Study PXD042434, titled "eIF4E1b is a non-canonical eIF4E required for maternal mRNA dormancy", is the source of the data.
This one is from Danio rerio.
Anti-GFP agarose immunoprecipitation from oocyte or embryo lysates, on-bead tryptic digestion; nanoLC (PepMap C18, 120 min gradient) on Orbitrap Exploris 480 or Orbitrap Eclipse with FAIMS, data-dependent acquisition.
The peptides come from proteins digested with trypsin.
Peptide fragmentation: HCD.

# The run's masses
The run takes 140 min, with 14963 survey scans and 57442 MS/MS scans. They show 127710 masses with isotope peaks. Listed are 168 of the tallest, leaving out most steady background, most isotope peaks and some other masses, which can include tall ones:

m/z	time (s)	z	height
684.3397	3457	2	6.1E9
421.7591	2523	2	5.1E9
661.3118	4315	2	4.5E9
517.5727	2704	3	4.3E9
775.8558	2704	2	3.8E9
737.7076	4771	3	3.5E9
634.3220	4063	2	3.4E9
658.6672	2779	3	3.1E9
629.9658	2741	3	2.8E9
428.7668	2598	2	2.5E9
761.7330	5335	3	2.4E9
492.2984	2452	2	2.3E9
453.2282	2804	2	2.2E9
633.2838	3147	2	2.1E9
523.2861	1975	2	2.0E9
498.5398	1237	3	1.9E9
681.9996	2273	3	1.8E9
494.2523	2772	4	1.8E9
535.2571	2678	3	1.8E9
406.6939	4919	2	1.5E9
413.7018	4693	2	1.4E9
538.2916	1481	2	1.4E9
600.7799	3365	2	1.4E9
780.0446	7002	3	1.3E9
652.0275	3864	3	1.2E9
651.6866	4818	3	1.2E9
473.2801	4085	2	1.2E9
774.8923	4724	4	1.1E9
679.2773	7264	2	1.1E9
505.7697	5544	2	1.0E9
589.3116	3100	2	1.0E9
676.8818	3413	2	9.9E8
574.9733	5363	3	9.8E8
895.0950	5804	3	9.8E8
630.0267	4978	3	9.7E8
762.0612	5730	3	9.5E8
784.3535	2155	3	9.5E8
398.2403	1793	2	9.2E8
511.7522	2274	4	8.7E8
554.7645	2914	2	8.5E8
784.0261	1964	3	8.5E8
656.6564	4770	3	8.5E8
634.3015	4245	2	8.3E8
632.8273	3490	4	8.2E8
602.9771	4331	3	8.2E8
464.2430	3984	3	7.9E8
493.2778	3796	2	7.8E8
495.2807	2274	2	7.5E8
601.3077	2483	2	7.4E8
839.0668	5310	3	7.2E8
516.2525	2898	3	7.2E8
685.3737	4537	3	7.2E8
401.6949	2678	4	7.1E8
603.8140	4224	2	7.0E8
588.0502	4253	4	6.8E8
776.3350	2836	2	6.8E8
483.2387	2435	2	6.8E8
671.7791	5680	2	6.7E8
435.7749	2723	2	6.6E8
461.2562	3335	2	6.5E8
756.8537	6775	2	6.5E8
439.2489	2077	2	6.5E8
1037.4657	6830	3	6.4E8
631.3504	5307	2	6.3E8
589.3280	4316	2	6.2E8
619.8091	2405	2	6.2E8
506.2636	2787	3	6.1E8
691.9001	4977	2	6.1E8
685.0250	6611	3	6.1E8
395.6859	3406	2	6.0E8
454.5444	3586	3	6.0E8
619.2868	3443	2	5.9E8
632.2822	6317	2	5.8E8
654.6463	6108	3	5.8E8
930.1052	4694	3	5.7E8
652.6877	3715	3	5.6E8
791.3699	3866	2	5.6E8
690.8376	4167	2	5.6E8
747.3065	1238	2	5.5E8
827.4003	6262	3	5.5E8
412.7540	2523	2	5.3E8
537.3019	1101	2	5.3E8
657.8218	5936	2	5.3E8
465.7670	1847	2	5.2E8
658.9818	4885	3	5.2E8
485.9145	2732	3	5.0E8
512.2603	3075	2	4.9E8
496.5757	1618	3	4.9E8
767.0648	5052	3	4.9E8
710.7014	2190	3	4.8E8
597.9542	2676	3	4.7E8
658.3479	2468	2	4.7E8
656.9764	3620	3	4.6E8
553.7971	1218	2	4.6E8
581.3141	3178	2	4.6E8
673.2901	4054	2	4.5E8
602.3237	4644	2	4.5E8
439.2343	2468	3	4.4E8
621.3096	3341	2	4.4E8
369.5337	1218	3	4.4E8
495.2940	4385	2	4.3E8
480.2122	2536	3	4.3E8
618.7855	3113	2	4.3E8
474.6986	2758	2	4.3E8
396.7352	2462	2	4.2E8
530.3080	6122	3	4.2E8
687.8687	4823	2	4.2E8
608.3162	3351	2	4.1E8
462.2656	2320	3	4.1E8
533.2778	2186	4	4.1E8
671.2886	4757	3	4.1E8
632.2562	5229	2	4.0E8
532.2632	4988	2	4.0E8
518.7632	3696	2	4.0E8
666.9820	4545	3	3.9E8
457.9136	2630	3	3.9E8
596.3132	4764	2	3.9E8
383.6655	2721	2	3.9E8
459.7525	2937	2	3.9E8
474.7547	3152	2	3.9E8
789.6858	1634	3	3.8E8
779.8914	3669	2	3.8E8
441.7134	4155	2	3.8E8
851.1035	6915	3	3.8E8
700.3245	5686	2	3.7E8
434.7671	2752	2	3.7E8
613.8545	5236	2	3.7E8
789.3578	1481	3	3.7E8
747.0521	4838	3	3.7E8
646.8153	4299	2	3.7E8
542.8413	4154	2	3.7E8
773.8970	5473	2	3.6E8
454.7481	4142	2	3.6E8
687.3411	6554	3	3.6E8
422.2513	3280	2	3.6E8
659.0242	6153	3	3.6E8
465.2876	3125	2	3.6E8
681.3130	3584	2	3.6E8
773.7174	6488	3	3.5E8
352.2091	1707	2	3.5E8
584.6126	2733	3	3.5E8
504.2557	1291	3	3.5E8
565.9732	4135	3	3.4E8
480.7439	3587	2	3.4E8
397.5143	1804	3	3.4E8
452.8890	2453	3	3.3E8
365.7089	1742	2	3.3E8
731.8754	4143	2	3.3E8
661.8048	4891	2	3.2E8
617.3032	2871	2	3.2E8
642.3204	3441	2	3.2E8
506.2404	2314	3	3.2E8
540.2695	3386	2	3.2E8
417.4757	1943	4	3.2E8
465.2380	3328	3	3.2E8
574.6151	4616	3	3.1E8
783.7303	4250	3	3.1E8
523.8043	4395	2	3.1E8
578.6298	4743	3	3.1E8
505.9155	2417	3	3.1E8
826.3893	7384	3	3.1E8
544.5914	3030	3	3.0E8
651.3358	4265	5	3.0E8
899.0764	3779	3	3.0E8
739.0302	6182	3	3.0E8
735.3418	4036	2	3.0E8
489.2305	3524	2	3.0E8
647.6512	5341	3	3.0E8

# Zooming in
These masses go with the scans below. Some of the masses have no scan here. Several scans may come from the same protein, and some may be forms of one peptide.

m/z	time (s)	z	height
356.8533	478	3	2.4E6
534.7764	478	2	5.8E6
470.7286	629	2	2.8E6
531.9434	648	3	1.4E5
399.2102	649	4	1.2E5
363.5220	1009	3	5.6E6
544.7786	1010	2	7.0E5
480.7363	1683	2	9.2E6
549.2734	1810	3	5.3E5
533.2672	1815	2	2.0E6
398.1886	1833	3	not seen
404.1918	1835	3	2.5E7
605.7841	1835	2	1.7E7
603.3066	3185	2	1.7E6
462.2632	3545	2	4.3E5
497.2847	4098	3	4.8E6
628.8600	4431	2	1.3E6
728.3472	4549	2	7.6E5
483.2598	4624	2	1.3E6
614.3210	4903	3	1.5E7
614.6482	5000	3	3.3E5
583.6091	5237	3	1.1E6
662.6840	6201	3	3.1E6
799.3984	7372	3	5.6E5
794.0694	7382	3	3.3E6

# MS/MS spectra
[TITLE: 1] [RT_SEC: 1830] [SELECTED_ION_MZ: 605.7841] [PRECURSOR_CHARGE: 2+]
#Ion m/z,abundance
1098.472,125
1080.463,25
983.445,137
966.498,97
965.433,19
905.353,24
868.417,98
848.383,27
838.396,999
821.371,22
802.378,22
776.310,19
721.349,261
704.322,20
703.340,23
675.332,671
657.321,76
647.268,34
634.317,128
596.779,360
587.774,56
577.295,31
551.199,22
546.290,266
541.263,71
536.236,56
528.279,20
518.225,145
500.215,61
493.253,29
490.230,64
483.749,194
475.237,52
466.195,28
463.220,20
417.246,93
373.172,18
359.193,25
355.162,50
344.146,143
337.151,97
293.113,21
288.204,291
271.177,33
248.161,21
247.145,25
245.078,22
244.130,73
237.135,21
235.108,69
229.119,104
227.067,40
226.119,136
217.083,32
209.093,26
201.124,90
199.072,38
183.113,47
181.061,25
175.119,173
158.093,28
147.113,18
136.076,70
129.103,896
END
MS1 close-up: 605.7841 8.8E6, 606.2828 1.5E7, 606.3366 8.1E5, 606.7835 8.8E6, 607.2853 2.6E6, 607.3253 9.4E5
Proposed peptide: EDKYEEEIR
Conf.: high
Fragment assignments: 136.076 imm. Y | 158.093 y1-NH3 | 175.119 y1 | 217.083 a2 | 227.067 b2-H2O | 244.130 int DK | 245.078 b2 | 271.177 y2-NH3 | 288.204 y2 | 293.113 int YE | 355.162 b3-H2O | 373.172 b3 | 417.246 y3 | 475.237 y7-NH3 2+ | 483.749 y7 2+ | 518.225 b4-H2O | 528.279 y4-H2O | 536.236 b4 | 541.263 y8 2+ | 546.290 y4 | 551.199 int YEEE | 596.779 parent-H2O 2+ | 647.268 b5-H2O | 657.321 y5-H2O | 675.332 y5 | 776.310 b6-H2O | 821.371 y6-NH3 | 838.396 y6 | 905.353 b7-H2O | 966.498 y7
Looks chimeric with: LDDFSGSNQTK/2 at m/z 606.28, with 147.113 y1 | 229.119 b2 | 248.161 y2 | 344.146 b3 | 577.295 y5 | 634.317 y6 | 721.349 y7 | 868.417 y8 | 983.445 y9 | 1098.472 y10

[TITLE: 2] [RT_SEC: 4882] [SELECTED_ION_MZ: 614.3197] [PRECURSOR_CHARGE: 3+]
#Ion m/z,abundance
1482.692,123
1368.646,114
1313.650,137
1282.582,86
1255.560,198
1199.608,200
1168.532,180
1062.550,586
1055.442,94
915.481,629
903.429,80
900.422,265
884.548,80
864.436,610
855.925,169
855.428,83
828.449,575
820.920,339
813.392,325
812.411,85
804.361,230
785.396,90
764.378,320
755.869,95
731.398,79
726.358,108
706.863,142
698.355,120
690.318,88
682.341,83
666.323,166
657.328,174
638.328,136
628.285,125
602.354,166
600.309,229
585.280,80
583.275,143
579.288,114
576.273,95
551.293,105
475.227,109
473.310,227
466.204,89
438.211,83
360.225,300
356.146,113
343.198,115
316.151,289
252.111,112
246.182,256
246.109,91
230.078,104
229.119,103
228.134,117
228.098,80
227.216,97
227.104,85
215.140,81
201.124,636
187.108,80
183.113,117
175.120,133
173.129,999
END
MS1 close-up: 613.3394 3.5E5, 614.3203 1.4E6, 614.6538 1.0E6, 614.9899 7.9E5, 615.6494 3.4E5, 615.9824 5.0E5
Proposed peptide: ISLDVNHFSPEELNVK
Conf.: high
Fragment assignments: 173.129 a2 | 183.113 b2-H2O | 201.124 b2 | 227.104 int PE | 228.134 int LN | 229.119 int LD | 246.182 y2 | 252.111 int NH | 316.151 int SLD | 343.198 y3-NH3 | 356.146 int PEE | 360.225 y3 | 466.204 int DVNH | 473.310 y4 | 583.275 int PEELN | 600.309 y10 2+ | 602.354 y5 | 657.328 y11 2+ | 682.341 int PEELNV | 698.355 y12-NH3 2+ | 706.863 y12 2+ | 731.398 y6 | 755.869 y13-NH3 2+ | 764.378 y13 2+ | 812.411 y14-NH3 2+ | 820.920 y14 2+ | 828.449 y7 | 855.428 y15-H2O 2+ | 855.925 y15-NH3 2+ | 864.436 y15 2+ | 915.481 y8 | 1062.550 y9 | 1199.608 y10 | 1313.650 y11 | 1368.646 b12

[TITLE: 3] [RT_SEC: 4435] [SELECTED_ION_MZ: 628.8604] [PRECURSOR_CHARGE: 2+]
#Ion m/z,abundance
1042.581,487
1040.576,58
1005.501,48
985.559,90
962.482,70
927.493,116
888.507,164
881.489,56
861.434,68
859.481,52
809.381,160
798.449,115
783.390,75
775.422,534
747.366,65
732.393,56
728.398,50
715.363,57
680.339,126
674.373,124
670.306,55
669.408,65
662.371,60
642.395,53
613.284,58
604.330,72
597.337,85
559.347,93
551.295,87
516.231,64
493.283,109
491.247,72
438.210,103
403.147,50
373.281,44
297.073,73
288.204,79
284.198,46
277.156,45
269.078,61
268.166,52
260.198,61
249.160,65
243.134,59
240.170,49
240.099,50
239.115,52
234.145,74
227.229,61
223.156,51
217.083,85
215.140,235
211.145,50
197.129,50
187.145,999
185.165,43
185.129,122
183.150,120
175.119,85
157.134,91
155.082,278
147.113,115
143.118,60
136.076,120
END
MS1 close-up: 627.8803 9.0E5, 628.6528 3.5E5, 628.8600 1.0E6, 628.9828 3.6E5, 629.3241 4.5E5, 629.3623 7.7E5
Proposed peptide: TIGPITDADIIK
Conf.: high
Fragment assignments: 147.113 y1 | 155.082 int GP | 183.150 int PI-CO | 187.145 a2 | 197.129 b2-H2O | 211.145 int PI | 215.140 b2 | 217.083 int TD | 260.198 y2 | 268.166 int IGP | 373.281 y3 | 403.147 int TDAD | 493.283 y9 2+ | 559.347 y5 | 613.284 int PITDAD | 674.373 y6 | 775.422 y7 | 888.507 y8 | 985.559 y9 | 1042.581 y10

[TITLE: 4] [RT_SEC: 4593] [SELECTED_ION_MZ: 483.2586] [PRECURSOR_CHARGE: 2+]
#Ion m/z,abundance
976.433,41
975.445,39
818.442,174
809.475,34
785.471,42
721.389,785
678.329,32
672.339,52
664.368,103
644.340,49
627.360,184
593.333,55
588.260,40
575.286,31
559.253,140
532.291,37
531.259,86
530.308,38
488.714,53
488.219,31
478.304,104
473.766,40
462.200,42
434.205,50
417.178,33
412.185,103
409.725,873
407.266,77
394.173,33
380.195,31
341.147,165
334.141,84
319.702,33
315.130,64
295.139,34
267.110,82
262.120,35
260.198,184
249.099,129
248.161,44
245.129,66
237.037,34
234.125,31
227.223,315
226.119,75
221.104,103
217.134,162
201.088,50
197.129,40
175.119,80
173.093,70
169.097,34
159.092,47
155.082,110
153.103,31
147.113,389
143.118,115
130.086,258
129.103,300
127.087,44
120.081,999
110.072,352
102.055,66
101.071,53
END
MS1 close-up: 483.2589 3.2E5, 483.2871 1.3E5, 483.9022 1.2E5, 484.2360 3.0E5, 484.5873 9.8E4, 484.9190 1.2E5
Proposed peptide: FPGADAFLK
Conf.: high
Fragment assignments: 120.081 imm. F | 127.087 int PG-CO | 129.103 y1-H2O | 130.086 y1-NH3 | 147.113 y1 | 155.082 int PG | 217.134 a2 | 226.119 int PGA | 245.129 b2 | 260.198 y2 | 315.130 int GADA | 334.141 int DAF | 341.147 int PGAD | 407.266 y3 | 409.725 y8 2+ | 412.185 int PGADA | 478.304 y4 | 488.219 b5 | 531.259 a6 | 559.253 b6 | 593.333 y5 | 664.368 y6 | 721.389 y7 | 818.442 y8

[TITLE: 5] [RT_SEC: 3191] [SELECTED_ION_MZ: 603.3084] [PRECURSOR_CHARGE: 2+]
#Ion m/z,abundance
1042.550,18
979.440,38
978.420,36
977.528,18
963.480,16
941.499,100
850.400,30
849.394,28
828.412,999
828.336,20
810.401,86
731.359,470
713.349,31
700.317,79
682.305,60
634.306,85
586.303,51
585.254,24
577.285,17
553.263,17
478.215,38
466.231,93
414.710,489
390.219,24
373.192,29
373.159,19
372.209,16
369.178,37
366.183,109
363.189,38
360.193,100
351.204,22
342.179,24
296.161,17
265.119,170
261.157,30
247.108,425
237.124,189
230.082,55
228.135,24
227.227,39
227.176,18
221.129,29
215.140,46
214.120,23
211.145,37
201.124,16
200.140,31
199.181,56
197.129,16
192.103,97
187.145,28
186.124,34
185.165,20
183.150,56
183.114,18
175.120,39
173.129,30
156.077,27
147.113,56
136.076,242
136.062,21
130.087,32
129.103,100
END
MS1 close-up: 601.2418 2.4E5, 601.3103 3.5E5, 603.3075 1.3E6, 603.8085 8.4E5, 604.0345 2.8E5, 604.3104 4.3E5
Proposed peptide: YTLPPGVDSEK
Conf.: high
Fragment assignments: 129.103 y1-H2O | 130.087 y1-NH3 | 136.076 imm. Y | 147.113 y1 | 183.150 int LP-CO | 187.145 int TL-CO | 197.129 int TL-H2O | 211.145 int LP | 215.140 int TL | 237.124 a2 | 247.108 b2-H2O | 265.119 b2 | 351.204 int PPGV | 360.193 b3-H2O | 363.189 y3 | 366.183 y7 2+ | 369.178 int PGVD | 414.710 y8 2+ | 466.231 int PPGVD | 478.215 y4 | 553.263 int PPGVDS | 577.285 y5 | 585.254 int PGVDSE | 634.306 y6 | 713.349 y7-H2O | 731.359 y7 | 810.401 y8-H2O | 828.412 y8 | 941.499 y9 | 1042.550 y10

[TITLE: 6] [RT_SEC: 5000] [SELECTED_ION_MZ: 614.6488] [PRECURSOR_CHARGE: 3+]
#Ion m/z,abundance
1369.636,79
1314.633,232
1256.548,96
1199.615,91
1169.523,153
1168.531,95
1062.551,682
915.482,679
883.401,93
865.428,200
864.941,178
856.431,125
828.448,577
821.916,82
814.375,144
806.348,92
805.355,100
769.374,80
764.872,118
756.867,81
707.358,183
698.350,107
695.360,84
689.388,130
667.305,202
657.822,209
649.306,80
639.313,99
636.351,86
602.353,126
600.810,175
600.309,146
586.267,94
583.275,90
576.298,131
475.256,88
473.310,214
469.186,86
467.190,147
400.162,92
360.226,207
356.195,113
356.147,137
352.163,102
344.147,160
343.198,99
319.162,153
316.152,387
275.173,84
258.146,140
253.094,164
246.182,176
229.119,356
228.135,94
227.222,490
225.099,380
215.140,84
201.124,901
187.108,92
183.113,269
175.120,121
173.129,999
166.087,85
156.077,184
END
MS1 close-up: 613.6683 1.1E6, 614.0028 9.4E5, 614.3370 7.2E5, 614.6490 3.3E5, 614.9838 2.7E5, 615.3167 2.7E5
Relative to scan 2, the neutral mass is about 0.99 Da heavier. Shared peaks include that scan's y3, y4, y5, y7, y8, y9, y10 and y10 2+. Moved by the same mass, divided by the ion's charge: scan 2's b12 to 1369.636, y11 to 1314.633, y11 2+ to 657.822, y12 2+ to 707.358, y13 2+ to 764.872.
Proposed peptide: ISLDVN[Deamidated]HFSPEELNVK
Conf.: high
Fragment assignments: 173.129 a2 | 183.113 b2-H2O | 201.124 b2 | 225.099 int N[Deamidated]H-CO | 228.135 int LN | 229.119 int LD | 246.182 y2 | 253.094 int N[Deamidated]H | 316.152 int SLD | 343.198 y3-NH3 | 352.163 int VN[Deamidated]H | 356.147 int PEE | 360.226 y3 | 400.162 int N[Deamidated]HF | 467.190 int DVN[Deamidated]H | 473.310 y4 | 583.275 int PEELN | 600.309 y10 2+ | 600.810 y10 2+ iso1 | 602.353 y5 | 649.306 y11-NH3 2+ | 657.822 y11 2+ | 698.350 y12-H2O 2+ | 707.358 y12 2+ | 764.872 y13 2+ | 828.448 y7 | 915.482 y8 | 1062.551 y9 | 1199.615 y10 | 1314.633 y11 | 1369.636 b12

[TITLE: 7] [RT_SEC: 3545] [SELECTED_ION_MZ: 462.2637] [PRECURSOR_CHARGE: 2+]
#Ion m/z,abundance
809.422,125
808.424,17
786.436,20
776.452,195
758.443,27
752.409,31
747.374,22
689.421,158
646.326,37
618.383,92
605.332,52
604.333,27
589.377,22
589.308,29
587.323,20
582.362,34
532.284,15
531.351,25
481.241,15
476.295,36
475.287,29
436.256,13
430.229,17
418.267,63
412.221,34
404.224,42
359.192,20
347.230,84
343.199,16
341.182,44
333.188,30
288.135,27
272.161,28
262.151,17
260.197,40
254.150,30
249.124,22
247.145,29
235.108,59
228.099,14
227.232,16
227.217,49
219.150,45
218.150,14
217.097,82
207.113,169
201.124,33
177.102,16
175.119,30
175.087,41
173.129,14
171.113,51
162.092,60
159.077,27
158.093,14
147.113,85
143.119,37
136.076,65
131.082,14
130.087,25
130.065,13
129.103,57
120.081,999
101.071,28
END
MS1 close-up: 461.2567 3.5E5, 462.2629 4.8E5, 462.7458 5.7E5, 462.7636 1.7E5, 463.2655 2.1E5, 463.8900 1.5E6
Proposed peptide: FSASLASLK
Conf.: high
Fragment assignments: 120.081 imm. F | 129.103 y1-H2O | 130.087 y1-NH3 | 131.082 int SA-CO | 147.113 y1 | 159.077 int SA | 201.124 y4-NH3 2+ | 207.113 a2 | 217.097 b2-H2O | 235.108 b2 | 254.150 int ASL-H2O | 260.197 y2 | 272.161 int ASL | 288.135 b3-H2O | 343.199 int ASLA | 347.230 y3 | 359.192 int SASL | 418.267 y4 | 531.351 y5 | 618.383 y6 | 646.326 b7-H2O | 689.421 y7 | 758.443 y8-H2O | 776.452 y8

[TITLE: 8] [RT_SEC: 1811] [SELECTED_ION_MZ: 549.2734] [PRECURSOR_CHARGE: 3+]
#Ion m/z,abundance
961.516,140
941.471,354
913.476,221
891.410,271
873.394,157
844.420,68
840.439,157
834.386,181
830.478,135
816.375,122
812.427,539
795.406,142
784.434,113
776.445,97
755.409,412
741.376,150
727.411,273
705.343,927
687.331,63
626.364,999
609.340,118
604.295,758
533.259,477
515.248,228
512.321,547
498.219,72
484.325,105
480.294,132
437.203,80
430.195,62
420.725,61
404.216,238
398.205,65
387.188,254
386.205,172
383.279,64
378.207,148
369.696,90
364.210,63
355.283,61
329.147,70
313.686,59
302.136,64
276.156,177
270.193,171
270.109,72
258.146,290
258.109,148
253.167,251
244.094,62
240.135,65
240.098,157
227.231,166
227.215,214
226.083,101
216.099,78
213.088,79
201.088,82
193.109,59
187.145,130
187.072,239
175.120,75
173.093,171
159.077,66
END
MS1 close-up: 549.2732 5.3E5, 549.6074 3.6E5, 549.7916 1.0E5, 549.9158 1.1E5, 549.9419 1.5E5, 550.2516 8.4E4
Proposed peptide: IRLENEGETAEQEK
Conf.: high
Fragment assignments: 159.077 int EG-CO | 173.093 int TA | 187.072 int EG | 201.088 int AE | 216.099 int EN-CO | 226.083 int EN-H2O | 240.098 int EQ-H2O | 244.094 int EN | 253.167 b2-NH3 | 258.109 int EQ | 258.146 y2-H2O | 270.193 b2 | 276.156 y2 | 302.136 int ETA | 313.686 b5 2+ | 329.147 int AEQ | 355.283 a3 | 369.696 b6-NH3 2+ | 378.207 b6 2+ | 383.279 b3 | 386.205 y3-H2O | 387.188 y3-NH3 | 398.205 b7-NH3 2+ | 404.216 y3 | 430.195 int TAEQ | 437.203 y8-H2O 2+ | 484.325 a4 | 512.321 b4 | 515.248 y4-H2O | 533.259 y4 | 604.295 y5 | 609.340 b5-NH3 | 626.364 b5 | 687.331 y6-H2O | 705.343 y6 | 727.411 a6 | 755.409 b6 | 784.434 a7 | 795.406 b7-NH3 | 812.427 b7 | 816.375 y7-H2O | 834.386 y7 | 873.394 y8-H2O | 891.410 y8 | 913.476 a8 | 941.471 b8

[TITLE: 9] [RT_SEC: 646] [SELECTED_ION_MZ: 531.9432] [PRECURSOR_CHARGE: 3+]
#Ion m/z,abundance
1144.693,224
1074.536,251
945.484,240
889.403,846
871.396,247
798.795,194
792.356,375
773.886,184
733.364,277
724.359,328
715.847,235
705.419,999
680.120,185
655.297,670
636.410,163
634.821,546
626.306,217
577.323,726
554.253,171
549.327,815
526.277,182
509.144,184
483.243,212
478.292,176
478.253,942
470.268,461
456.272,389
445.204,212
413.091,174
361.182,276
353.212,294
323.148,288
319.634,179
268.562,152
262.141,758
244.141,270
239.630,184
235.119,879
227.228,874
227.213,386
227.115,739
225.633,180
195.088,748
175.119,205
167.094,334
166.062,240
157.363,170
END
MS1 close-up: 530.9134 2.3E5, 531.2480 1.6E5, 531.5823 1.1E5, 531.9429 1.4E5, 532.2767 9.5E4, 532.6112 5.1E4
Proposed peptide: SRPHVKPHTYEDK
Conf.: high
Fragment assignments: 227.115 b2-NH3 | 235.119 int PH | 239.630 b4 2+ | 244.141 b2 | 262.141 y2 | 319.634 y5-NH3 2+ | 353.212 b6 2+ | 445.204 y7 2+ | 470.268 b8 2+ | 478.253 b4 | 549.327 a5 | 554.253 y4 | 577.323 b5 | 655.297 y5 | 705.419 b6 | 715.847 b12-NH3 2+ | 724.359 b12 2+ | 792.356 y6 | 871.396 y7-H2O | 889.403 y7

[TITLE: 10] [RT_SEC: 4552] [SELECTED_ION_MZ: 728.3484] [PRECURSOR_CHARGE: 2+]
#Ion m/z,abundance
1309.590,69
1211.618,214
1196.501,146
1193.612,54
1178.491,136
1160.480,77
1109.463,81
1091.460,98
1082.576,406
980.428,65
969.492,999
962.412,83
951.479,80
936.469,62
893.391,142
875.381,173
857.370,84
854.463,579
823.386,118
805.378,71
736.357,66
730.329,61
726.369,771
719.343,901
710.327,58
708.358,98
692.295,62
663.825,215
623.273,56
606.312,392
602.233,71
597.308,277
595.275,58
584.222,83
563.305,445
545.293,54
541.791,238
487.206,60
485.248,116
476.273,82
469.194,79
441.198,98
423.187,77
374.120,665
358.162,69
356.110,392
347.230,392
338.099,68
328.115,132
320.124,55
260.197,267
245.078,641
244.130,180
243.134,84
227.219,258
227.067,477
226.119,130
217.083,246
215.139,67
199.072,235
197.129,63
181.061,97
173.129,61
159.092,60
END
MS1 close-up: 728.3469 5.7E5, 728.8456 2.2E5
Proposed peptide: EDELDKYSESLK
Conf.: high
Fragment assignments: 215.139 int EL-CO | 217.083 a2 | 227.067 b2-H2O | 243.134 int EL | 244.130 int DK | 245.078 b2 | 260.197 y2 | 347.230 y3 | 356.110 b3-H2O | 358.162 int DEL | 374.120 b3 | 469.194 b4-H2O | 476.273 y4 | 485.248 y8 2+ | 487.206 b4 | 541.791 y9 2+ | 545.293 y5-H2O | 563.305 y5 | 584.222 b5-H2O | 597.308 y10-H2O 2+ | 602.233 b5 | 606.312 y10 2+ | 663.825 y11 2+ | 708.358 y6-H2O | 719.343 parent-H2O 2+ | 726.369 y6 | 730.329 b6 | 854.463 y7 | 875.381 b7-H2O | 893.391 b7 | 951.479 y8-H2O | 962.412 b8-H2O | 969.492 y8 | 980.428 b8 | 1082.576 y9 | 1091.460 b9-H2O | 1109.463 b9 | 1178.491 b10-H2O | 1193.612 y10-H2O | 1196.501 b10 | 1211.618 y10 | 1309.590 b11

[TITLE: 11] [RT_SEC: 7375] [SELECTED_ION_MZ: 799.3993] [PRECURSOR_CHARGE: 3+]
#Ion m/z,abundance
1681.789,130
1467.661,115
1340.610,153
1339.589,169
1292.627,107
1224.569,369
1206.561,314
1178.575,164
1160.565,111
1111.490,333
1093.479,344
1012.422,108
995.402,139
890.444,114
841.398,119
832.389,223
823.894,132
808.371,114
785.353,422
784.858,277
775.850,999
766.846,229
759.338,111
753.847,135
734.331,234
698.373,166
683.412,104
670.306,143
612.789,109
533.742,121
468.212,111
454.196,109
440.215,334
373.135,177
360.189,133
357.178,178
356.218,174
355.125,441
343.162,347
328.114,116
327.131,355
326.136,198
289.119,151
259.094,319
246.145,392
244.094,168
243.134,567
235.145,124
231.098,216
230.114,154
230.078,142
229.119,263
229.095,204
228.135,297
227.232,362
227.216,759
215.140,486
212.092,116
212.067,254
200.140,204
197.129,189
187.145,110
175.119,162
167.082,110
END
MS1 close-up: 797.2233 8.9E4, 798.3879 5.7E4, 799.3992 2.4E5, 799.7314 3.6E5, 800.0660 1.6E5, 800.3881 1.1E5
Proposed peptide: EENLNM[Oxidation]HQVLDQTLLELNNL
Conf.: high
Fragment assignments: 187.145 int TL-CO | 197.129 int TL-H2O | 215.140 int TL | 228.135 y2-H2O | 229.095 int NN | 229.119 y2-NH3 | 230.114 int QT | 231.098 a2 | 243.134 int LE | 244.094 int EN | 246.145 y2 | 259.094 b2 | 343.162 y3-NH3 | 355.125 b3-H2O | 356.218 int LLE | 357.178 int ENL | 360.189 y3 | 373.135 b3 | 468.212 b4-H2O | 612.789 b10 2+ | 670.306 b11 2+ | 698.373 y6-NH3 | 734.331 b12 2+ | 775.850 b13-H2O 2+ | 784.858 b13 2+ | 785.353 b13 2+ iso1 | 832.389 b14-H2O 2+ | 841.398 b14 2+ | 890.444 y15-NH3 2+ | 995.402 b8-NH3 | 1012.422 b8 | 1093.479 b9-H2O | 1111.490 b9 | 1160.565 b10-CH4SO | 1206.561 b10-H2O | 1224.569 b10 | 1339.589 b11 | 1467.661 b12 | 1681.789 b14

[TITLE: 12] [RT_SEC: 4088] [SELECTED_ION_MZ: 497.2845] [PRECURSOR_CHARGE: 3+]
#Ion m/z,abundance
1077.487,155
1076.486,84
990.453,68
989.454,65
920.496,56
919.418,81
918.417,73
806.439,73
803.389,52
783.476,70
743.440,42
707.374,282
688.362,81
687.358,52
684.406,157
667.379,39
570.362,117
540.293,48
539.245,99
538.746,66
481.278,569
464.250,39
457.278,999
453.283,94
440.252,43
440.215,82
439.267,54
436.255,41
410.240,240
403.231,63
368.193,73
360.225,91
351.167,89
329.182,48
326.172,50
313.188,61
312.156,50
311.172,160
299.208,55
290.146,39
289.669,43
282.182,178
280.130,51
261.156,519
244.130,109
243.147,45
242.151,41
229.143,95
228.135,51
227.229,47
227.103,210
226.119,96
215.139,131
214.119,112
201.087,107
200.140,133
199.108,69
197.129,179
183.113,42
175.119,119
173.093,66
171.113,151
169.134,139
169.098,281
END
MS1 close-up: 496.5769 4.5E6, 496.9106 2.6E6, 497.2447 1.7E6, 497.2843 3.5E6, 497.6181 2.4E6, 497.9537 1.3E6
Proposed peptide: PAIQAPEVNIPVNK
Conf.: high
Fragment assignments: 169.098 b2 | 169.134 int PV-CO | 197.129 int PV | 199.108 int PE-CO | 200.140 int NI-CO | 214.119 int VN | 227.103 int PE | 228.135 int NI | 229.143 y4 2+ | 242.151 int IQ | 243.147 y2-H2O | 244.130 y2-NH3 | 261.156 y2 | 282.182 b3 | 311.172 int PVN | 313.188 int AIQ | 326.172 int PEV | 360.225 y3 | 410.240 b4 | 439.267 y4-H2O | 440.215 int PEVN | 440.252 y4-NH3 | 453.283 a5 | 457.278 y4 | 464.250 b5-NH3 | 481.278 b5 | 570.362 y5 | 667.379 y6-NH3 | 684.406 y6 | 707.374 b7 | 783.476 y7 | 806.439 b8

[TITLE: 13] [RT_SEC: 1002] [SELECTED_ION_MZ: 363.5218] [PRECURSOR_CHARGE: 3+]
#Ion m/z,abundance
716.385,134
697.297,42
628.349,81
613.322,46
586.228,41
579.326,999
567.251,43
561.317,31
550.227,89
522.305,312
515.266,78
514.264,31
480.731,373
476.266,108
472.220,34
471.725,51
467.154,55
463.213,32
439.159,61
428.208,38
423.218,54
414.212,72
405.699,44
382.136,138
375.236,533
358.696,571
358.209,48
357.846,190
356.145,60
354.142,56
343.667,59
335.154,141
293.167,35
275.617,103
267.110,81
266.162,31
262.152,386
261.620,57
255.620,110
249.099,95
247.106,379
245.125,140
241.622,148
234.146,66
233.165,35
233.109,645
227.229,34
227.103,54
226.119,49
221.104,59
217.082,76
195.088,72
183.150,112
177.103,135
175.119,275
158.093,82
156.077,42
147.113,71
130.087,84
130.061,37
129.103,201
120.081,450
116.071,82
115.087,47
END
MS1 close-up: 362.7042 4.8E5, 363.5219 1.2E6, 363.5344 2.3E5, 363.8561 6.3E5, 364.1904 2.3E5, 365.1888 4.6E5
Proposed peptide: KDEHGFISR
Conf.: high
Fragment assignments: 120.081 imm. F | 158.093 y1-NH3 | 175.119 y1 | 195.088 int HG | 226.119 b2-H2O | 227.103 b2-NH3 | 245.125 y2-NH3 | 247.106 b4-NH3 2+ | 249.099 int EH-H2O | 255.620 b4 2+ | 262.152 y2 | 267.110 int EH | 275.617 b5-NH3 2+ | 356.145 b3-NH3 | 357.846 parent-NH3 3+ | 358.209 y3-NH3 | 358.696 y6 2+ | 375.236 y3 | 382.136 int DEH | 423.218 y7 2+ | 439.159 int DEHG | 471.725 y8-H2O 2+ | 472.220 y8-NH3 2+ | 480.731 y8 2+ | 522.305 y4 | 550.227 b5-NH3 | 561.317 y5-H2O | 567.251 b5 | 579.326 y5 | 697.297 b6-NH3 | 716.385 y6

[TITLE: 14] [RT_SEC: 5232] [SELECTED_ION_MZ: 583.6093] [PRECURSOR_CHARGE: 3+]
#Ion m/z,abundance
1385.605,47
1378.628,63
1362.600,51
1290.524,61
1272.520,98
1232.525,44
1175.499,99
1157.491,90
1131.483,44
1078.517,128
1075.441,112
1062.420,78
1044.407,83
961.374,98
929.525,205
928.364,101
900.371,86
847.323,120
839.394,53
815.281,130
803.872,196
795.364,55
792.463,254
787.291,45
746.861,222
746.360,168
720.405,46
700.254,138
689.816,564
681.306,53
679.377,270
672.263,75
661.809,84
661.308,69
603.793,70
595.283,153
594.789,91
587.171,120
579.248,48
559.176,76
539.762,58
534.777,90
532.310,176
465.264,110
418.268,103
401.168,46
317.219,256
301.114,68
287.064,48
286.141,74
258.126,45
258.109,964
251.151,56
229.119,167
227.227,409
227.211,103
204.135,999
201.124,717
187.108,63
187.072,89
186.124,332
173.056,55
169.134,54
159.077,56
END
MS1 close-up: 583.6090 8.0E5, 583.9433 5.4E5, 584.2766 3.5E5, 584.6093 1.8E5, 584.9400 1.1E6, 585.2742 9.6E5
Proposed peptide: AADLGDQC[+45.9877]HLFNTLGK
Conf.: fairly high
Fragment assignments: 159.077 int AD-CO | 173.056 int GD | 186.124 y2-H2O | 187.072 int AD | 187.108 y2-NH3 | 201.124 y4-NH3 2+ | 204.135 y2 | 229.119 int DL | 251.151 int HL | 258.109 b3 | 286.141 int DLG | 287.064 int C[+45.9877]H | 301.114 int GDQ | 317.219 y3 | 401.168 int DLGD | 418.268 y4 | 465.264 y8 2+ | 532.310 y5 | 539.762 y9 2+ | 594.789 y10-H2O 2+ | 595.283 y10-NH3 2+ | 603.793 y10 2+ | 661.308 y11 2+ | 661.809 y11 2+ iso1 | 679.377 y6 | 681.306 y12-NH3 2+ | 689.816 y12 2+ | 746.360 y13 2+ | 746.861 y13 2+ iso1 | 792.463 y7 | 795.364 y14-NH3 2+ | 803.872 y14 2+ | 839.394 y15 2+ | 929.525 y8 | 1078.517 y9 | 1378.628 y12

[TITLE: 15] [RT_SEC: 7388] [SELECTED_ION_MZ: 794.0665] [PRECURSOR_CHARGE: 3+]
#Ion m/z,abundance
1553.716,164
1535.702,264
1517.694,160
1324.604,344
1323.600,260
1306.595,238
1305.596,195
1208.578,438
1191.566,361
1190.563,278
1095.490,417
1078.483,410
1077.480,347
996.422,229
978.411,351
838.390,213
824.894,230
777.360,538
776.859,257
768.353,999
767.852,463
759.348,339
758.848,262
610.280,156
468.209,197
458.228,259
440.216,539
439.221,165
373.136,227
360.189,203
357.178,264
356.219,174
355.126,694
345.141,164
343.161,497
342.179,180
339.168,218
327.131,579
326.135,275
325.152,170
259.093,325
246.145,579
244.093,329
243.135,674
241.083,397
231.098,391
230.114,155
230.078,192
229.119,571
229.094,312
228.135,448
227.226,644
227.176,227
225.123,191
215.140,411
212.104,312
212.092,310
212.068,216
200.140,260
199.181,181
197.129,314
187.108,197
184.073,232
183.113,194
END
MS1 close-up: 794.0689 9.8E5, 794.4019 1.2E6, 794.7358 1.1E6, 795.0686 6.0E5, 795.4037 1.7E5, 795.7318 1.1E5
Against scan 11, this peptide measures about 16.00 Da lighter. Recurring here: scan 11's b2, b3, y2 and y3. Moved by the same mass, divided by the ion's charge: scan 11's b8 to 996.422, b9 to 1095.490, b10 to 1208.578, b11 to 1323.600, b13 2+ to 776.859.
Proposed peptide: EENLNMHQVLDQTLLELNNL
Conf.: fairly high
Fragment assignments: 197.129 int TL-H2O | 199.181 int LL-CO | 212.104 int QT-H2O | 215.140 int TL | 225.123 int LE-H2O | 227.176 int LL | 228.135 y2-H2O | 229.094 int NN | 229.119 y2-NH3 | 230.114 int QT | 231.098 a2 | 241.083 b2-H2O | 243.135 int LE | 244.093 int EN | 246.145 y2 | 259.093 b2 | 339.168 int ENL-H2O | 342.179 y3-H2O | 343.161 y3-NH3 | 345.141 a3 | 355.126 b3-H2O | 356.219 int LLE | 357.178 int ENL | 360.189 y3 | 373.136 b3 | 458.228 int LDQT | 468.209 b4-H2O | 767.852 b13-H2O 2+ | 776.859 b13 2+ | 824.894 b14-NH3 2+ | 978.411 b8-H2O | 996.422 b8 | 1077.480 b9-H2O | 1078.483 b9-H2O iso1 | 1095.490 b9 | 1190.563 b10-H2O | 1191.566 b10-H2O iso1 | 1208.578 b10 | 1305.596 b11-H2O | 1306.595 b11-H2O iso1 | 1323.600 b11 | 1324.604 b11 iso1

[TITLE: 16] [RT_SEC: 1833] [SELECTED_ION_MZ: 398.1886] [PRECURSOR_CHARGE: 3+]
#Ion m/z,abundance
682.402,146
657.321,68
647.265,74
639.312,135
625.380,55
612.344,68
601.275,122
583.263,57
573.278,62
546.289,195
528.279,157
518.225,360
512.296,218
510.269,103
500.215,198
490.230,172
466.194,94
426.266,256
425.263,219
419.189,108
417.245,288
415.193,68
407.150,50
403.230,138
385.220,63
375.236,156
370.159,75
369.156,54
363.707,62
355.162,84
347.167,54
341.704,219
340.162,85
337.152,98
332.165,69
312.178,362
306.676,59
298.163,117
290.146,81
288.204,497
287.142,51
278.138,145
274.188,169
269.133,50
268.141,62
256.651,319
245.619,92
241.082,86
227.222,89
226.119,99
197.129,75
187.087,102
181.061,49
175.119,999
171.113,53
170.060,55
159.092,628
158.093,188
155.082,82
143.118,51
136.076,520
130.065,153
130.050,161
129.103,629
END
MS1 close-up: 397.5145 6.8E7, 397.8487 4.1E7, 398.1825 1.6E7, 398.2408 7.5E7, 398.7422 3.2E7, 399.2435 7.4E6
Proposed peptide: EDKYE[Dehydrated]EEIR
Conf.: very low
Alternatives: EDKYEE[Dehydrated]EIR, very low; E[Dehydrated]DKYEEEIR, very low; ED[Dehydrated]KYEEEIR, very low
Fragment assignments (top candidate): 136.076 imm. Y | 158.093 y1-NH3 | 175.119 y1 | 187.087 b3 2+ | 288.204 y2 | 355.162 b3-H2O | 417.245 y3 | 518.225 b4-H2O | 528.279 y4-H2O | 546.289 y4 | 639.312 y5-H2O | 647.265 b5 | 657.321 y5

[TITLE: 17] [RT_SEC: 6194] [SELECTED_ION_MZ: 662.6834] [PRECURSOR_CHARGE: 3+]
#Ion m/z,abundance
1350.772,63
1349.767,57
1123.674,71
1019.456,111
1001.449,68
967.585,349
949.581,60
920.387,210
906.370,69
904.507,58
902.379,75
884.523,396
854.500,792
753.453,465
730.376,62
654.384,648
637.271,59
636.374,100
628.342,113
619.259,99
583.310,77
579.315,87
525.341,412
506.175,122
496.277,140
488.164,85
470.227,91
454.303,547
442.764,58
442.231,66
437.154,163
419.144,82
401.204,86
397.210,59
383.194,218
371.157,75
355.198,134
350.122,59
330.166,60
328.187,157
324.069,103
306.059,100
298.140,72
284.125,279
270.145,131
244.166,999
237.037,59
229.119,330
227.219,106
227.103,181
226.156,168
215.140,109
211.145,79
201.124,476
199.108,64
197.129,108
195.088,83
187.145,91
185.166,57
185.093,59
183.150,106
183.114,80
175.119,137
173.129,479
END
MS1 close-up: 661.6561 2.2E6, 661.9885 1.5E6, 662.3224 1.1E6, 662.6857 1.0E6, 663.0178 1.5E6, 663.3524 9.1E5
Proposed peptide: ISSC[+45.9877]LSPEGVLTVEAPLPK
Conf.: fairly high
Fragment assignments: 173.129 a2 | 183.114 b2-H2O | 183.150 int PL-CO | 185.093 int SP | 187.145 int LT-CO | 197.129 int LT-H2O | 199.108 int PE-CO | 201.124 b2 | 211.145 int PL | 215.140 int LT | 226.156 y2-H2O | 227.103 int PE | 229.119 int VE | 237.037 int SC[+45.9877] | 244.166 y2 | 270.145 b3-H2O | 284.125 int PEG | 298.140 int EAP | 306.059 int SSC[+45.9877]-H2O | 324.069 int SSC[+45.9877] | 330.166 int TVE | 350.122 int SC[+45.9877]L | 371.157 int SPEG | 383.194 int PEGV | 397.210 int VEAP | 401.204 int TVEA | 419.144 b4-H2O | 437.154 b4 | 454.303 y4 | 496.277 int PEGVL | 525.341 y5 | 619.259 b6-H2O | 636.374 y6-H2O | 637.271 b6 | 654.384 y6 | 753.453 y7 | 854.500 y8 | 902.379 b9-H2O | 920.387 b9 | 949.581 y9-H2O | 967.585 y9 | 1001.449 b10-H2O | 1019.456 b10 | 1123.674 y11 | 1349.767 y13 | 1350.772 y13 iso1

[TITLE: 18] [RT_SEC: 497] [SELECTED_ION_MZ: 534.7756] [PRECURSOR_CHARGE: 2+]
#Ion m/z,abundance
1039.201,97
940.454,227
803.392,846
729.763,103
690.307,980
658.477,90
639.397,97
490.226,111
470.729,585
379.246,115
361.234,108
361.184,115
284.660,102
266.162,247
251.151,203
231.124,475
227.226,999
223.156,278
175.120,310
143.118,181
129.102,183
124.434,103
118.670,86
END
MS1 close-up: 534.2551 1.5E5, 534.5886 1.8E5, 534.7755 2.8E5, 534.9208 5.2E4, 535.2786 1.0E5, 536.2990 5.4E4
Proposed peptide: KHIAEEADR
Conf.: high
Fragment assignments: 175.120 y1 | 223.156 int HI-CO | 251.151 int HI | 266.162 b2 | 361.184 y3 | 361.234 b3-H2O | 379.246 b3 | 470.729 y8 2+ | 490.226 y4 | 690.307 y6 | 803.392 y7 | 940.454 y8

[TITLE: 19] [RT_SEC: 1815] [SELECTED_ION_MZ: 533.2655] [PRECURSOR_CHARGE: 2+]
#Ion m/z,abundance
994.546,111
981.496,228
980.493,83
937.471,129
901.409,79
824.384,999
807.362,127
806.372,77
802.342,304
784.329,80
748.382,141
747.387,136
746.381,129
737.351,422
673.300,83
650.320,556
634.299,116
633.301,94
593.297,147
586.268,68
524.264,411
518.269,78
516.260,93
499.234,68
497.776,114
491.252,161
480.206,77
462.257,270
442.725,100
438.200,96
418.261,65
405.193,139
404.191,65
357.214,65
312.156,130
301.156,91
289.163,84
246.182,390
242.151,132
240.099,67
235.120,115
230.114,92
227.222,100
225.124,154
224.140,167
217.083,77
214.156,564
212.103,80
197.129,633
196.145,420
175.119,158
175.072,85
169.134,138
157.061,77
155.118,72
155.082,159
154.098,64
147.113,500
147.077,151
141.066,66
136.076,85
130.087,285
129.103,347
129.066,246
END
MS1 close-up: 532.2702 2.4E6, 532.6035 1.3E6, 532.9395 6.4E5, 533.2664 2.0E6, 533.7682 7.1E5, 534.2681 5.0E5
Proposed peptide: QLSSGMSEVK
Conf.: high
Fragment assignments: 129.103 y1-H2O | 130.087 y1-NH3 | 147.077 int SS-CO | 147.113 y1 | 157.061 int SS-H2O | 175.072 int SS | 214.156 a2 | 217.083 int SE | 224.140 b2-H2O | 225.124 b2-NH3 | 242.151 b2 | 246.182 y2 | 312.156 b3-NH3 | 357.214 y3-H2O | 462.257 y4 | 524.264 parent-H2O 2+ | 586.268 b6-H2O | 593.297 y5 | 650.320 y6 | 673.300 b7-H2O | 737.351 y7 | 802.342 b8-H2O | 806.372 y8-H2O | 807.362 y8-NH3 | 824.384 y8 | 901.409 b9-H2O | 937.471 y9

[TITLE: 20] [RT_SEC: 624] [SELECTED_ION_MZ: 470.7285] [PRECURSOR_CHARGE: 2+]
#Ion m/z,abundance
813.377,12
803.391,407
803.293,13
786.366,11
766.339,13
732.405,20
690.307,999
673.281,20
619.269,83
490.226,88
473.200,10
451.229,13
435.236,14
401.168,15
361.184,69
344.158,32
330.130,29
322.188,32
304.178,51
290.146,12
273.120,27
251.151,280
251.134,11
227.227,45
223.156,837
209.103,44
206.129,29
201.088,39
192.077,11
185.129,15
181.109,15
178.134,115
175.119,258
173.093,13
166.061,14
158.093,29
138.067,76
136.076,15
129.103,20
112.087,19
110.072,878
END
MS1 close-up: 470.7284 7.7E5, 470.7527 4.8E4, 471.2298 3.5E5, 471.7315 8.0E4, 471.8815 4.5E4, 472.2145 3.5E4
Against scan 18, this peptide measures about 128.09 Da lighter. Shared peaks include scan 18's y1, y3, y4, y6 and y7. Moved by the same mass: scan 18's b3 to 251.151 (b2 here).
Proposed peptide: HIAEEADR
Conf.: high
Fragment assignments: 110.072 imm. H | 112.087 imm. R-NH3 | 158.093 y1-NH3 | 173.093 int AE-CO | 175.119 y1 | 185.129 int IA | 201.088 int AE | 223.156 a2 | 251.151 b2 | 273.120 y2-NH3 | 290.146 y2 | 304.178 b3-H2O | 322.188 b3 | 330.130 int AEE | 344.158 y3-NH3 | 361.184 y3 | 401.168 int AEEA | 451.229 b4 | 473.200 y4-NH3 | 490.226 y4 | 619.269 y5 | 673.281 y6-NH3 | 690.307 y6 | 766.339 b7 | 786.366 y7-NH3 | 803.391 y7

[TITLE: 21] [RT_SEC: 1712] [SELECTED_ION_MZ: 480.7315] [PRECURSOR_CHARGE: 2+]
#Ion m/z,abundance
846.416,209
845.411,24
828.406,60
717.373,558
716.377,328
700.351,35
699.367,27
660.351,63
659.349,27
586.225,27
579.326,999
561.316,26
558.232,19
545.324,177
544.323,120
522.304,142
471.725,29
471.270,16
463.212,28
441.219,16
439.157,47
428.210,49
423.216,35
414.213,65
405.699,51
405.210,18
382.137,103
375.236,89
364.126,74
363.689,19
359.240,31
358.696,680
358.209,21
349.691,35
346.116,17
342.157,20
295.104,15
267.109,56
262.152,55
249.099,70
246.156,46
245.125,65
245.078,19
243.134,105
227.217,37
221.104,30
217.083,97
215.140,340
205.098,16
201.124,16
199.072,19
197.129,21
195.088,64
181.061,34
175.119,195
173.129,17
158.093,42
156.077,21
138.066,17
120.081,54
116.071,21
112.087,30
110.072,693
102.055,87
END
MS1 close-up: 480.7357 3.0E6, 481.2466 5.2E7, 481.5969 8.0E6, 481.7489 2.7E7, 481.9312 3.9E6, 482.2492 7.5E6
Against scan 13, the neutral mass is about 128.10 Da lighter. Recurring here: that scan's y1, y2, y3, y4, y5, y6 2+ and y7 2+. Shifted by that mass: that scan's b5 to 439.157 (b4 here).
Proposed peptide: DEHGFISR
Conf.: high
Fragment assignments: 102.055 imm. E | 110.072 imm. H | 112.087 imm. R-NH3 | 120.081 imm. F | 158.093 y1-NH3 | 173.129 int IS-CO | 175.119 y1 | 195.088 int HG | 201.124 int IS | 205.098 int GF | 217.083 a2 | 245.078 b2 | 245.125 y2-NH3 | 249.099 int EH-H2O | 262.152 y2 | 267.109 int EH | 342.157 int HGF | 349.691 y6-H2O 2+ | 358.209 y3-NH3 | 358.696 y6 2+ | 364.126 b3-H2O | 375.236 y3 | 382.137 b3 | 414.213 y7-H2O 2+ | 423.216 y7 2+ | 439.157 b4 | 471.725 parent-H2O 2+ | 522.304 y4 | 558.232 a5 | 561.316 y5-H2O | 579.326 y5 | 586.225 b5 | 828.406 y7-NH3

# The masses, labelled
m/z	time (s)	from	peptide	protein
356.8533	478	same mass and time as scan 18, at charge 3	KHIAEEADR	tpm2
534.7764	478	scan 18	KHIAEEADR	tpm2
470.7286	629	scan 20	HIAEEADR	tpm2
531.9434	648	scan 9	SRPHVKPHTYEDK	dus3l
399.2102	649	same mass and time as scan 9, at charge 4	SRPHVKPHTYEDK	dus3l
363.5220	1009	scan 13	KDEHGFISR	hspb1
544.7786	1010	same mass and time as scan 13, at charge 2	KDEHGFISR	hspb1
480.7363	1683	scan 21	DEHGFISR	hspb1
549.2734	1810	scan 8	IRLENEGETAEQEK	dus3l
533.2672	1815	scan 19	QLSSGMSEVK	hspb1
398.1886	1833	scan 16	EDKYE[Dehydrated]EEIR (site uncertain)	tpm2
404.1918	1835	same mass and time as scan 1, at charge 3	EDKYEEEIR	tpm2
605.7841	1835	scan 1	EDKYEEEIR	tpm2
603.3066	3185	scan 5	YTLPPGVDSEK	hspb1
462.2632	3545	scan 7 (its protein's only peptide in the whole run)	FSASLASLK	Integrin alpha-D isoform 1 precursor (A0AB13A433) (rests on one peptide)
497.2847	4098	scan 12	PAIQAPEVNIPVNK	hspb1
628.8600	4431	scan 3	TIGPITDADIIK	dus3l
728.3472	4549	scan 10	EDELDKYSESLK	tpm2
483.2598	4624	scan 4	FPGADAFLK	dus3l
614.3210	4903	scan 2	ISLDVNHFSPEELNVK	hspb1
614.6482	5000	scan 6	ISLDVN[Deamidated]HFSPEELNVK	hspb1
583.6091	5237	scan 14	AADLGDQC[+45.9877]HLFNTLGK	dus3l
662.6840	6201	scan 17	ISSC[+45.9877]LSPEGVLTVEAPLPK	hspb1
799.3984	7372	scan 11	EENLNM[Oxidation]HQVLDQTLLELNNL	tpm2
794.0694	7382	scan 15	EENLNMHQVLDQTLLELNNL	tpm2

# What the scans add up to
- Scans 1, 10, 11, 15, 16, 18 and 20: 5 peptides of Tropomyosin 2 (beta) (tpm2, A0A0R4IM99). These scans cover residues 54-65, 152-160, 218-226 and 265-284 of its 284 residues.
- Scans 2, 5, 6, 12, 13, 17, 19 and 21: 7 peptides of Heat shock protein beta-1 (hspb1, A4VAK4). These scans cover residues 87-96, 104-119, 135-143 and 149-192 of its 199 residues.
- Scans 3, 4, 8, 9 and 14: 5 peptides of tRNA-dihydrouridine(47) synthase [NAD(P)(+)] (dus3l, A0A8M1PD87). These scans cover residues 53-66, 77-89, 123-138, 193-201 and 291-302 of its 660 residues.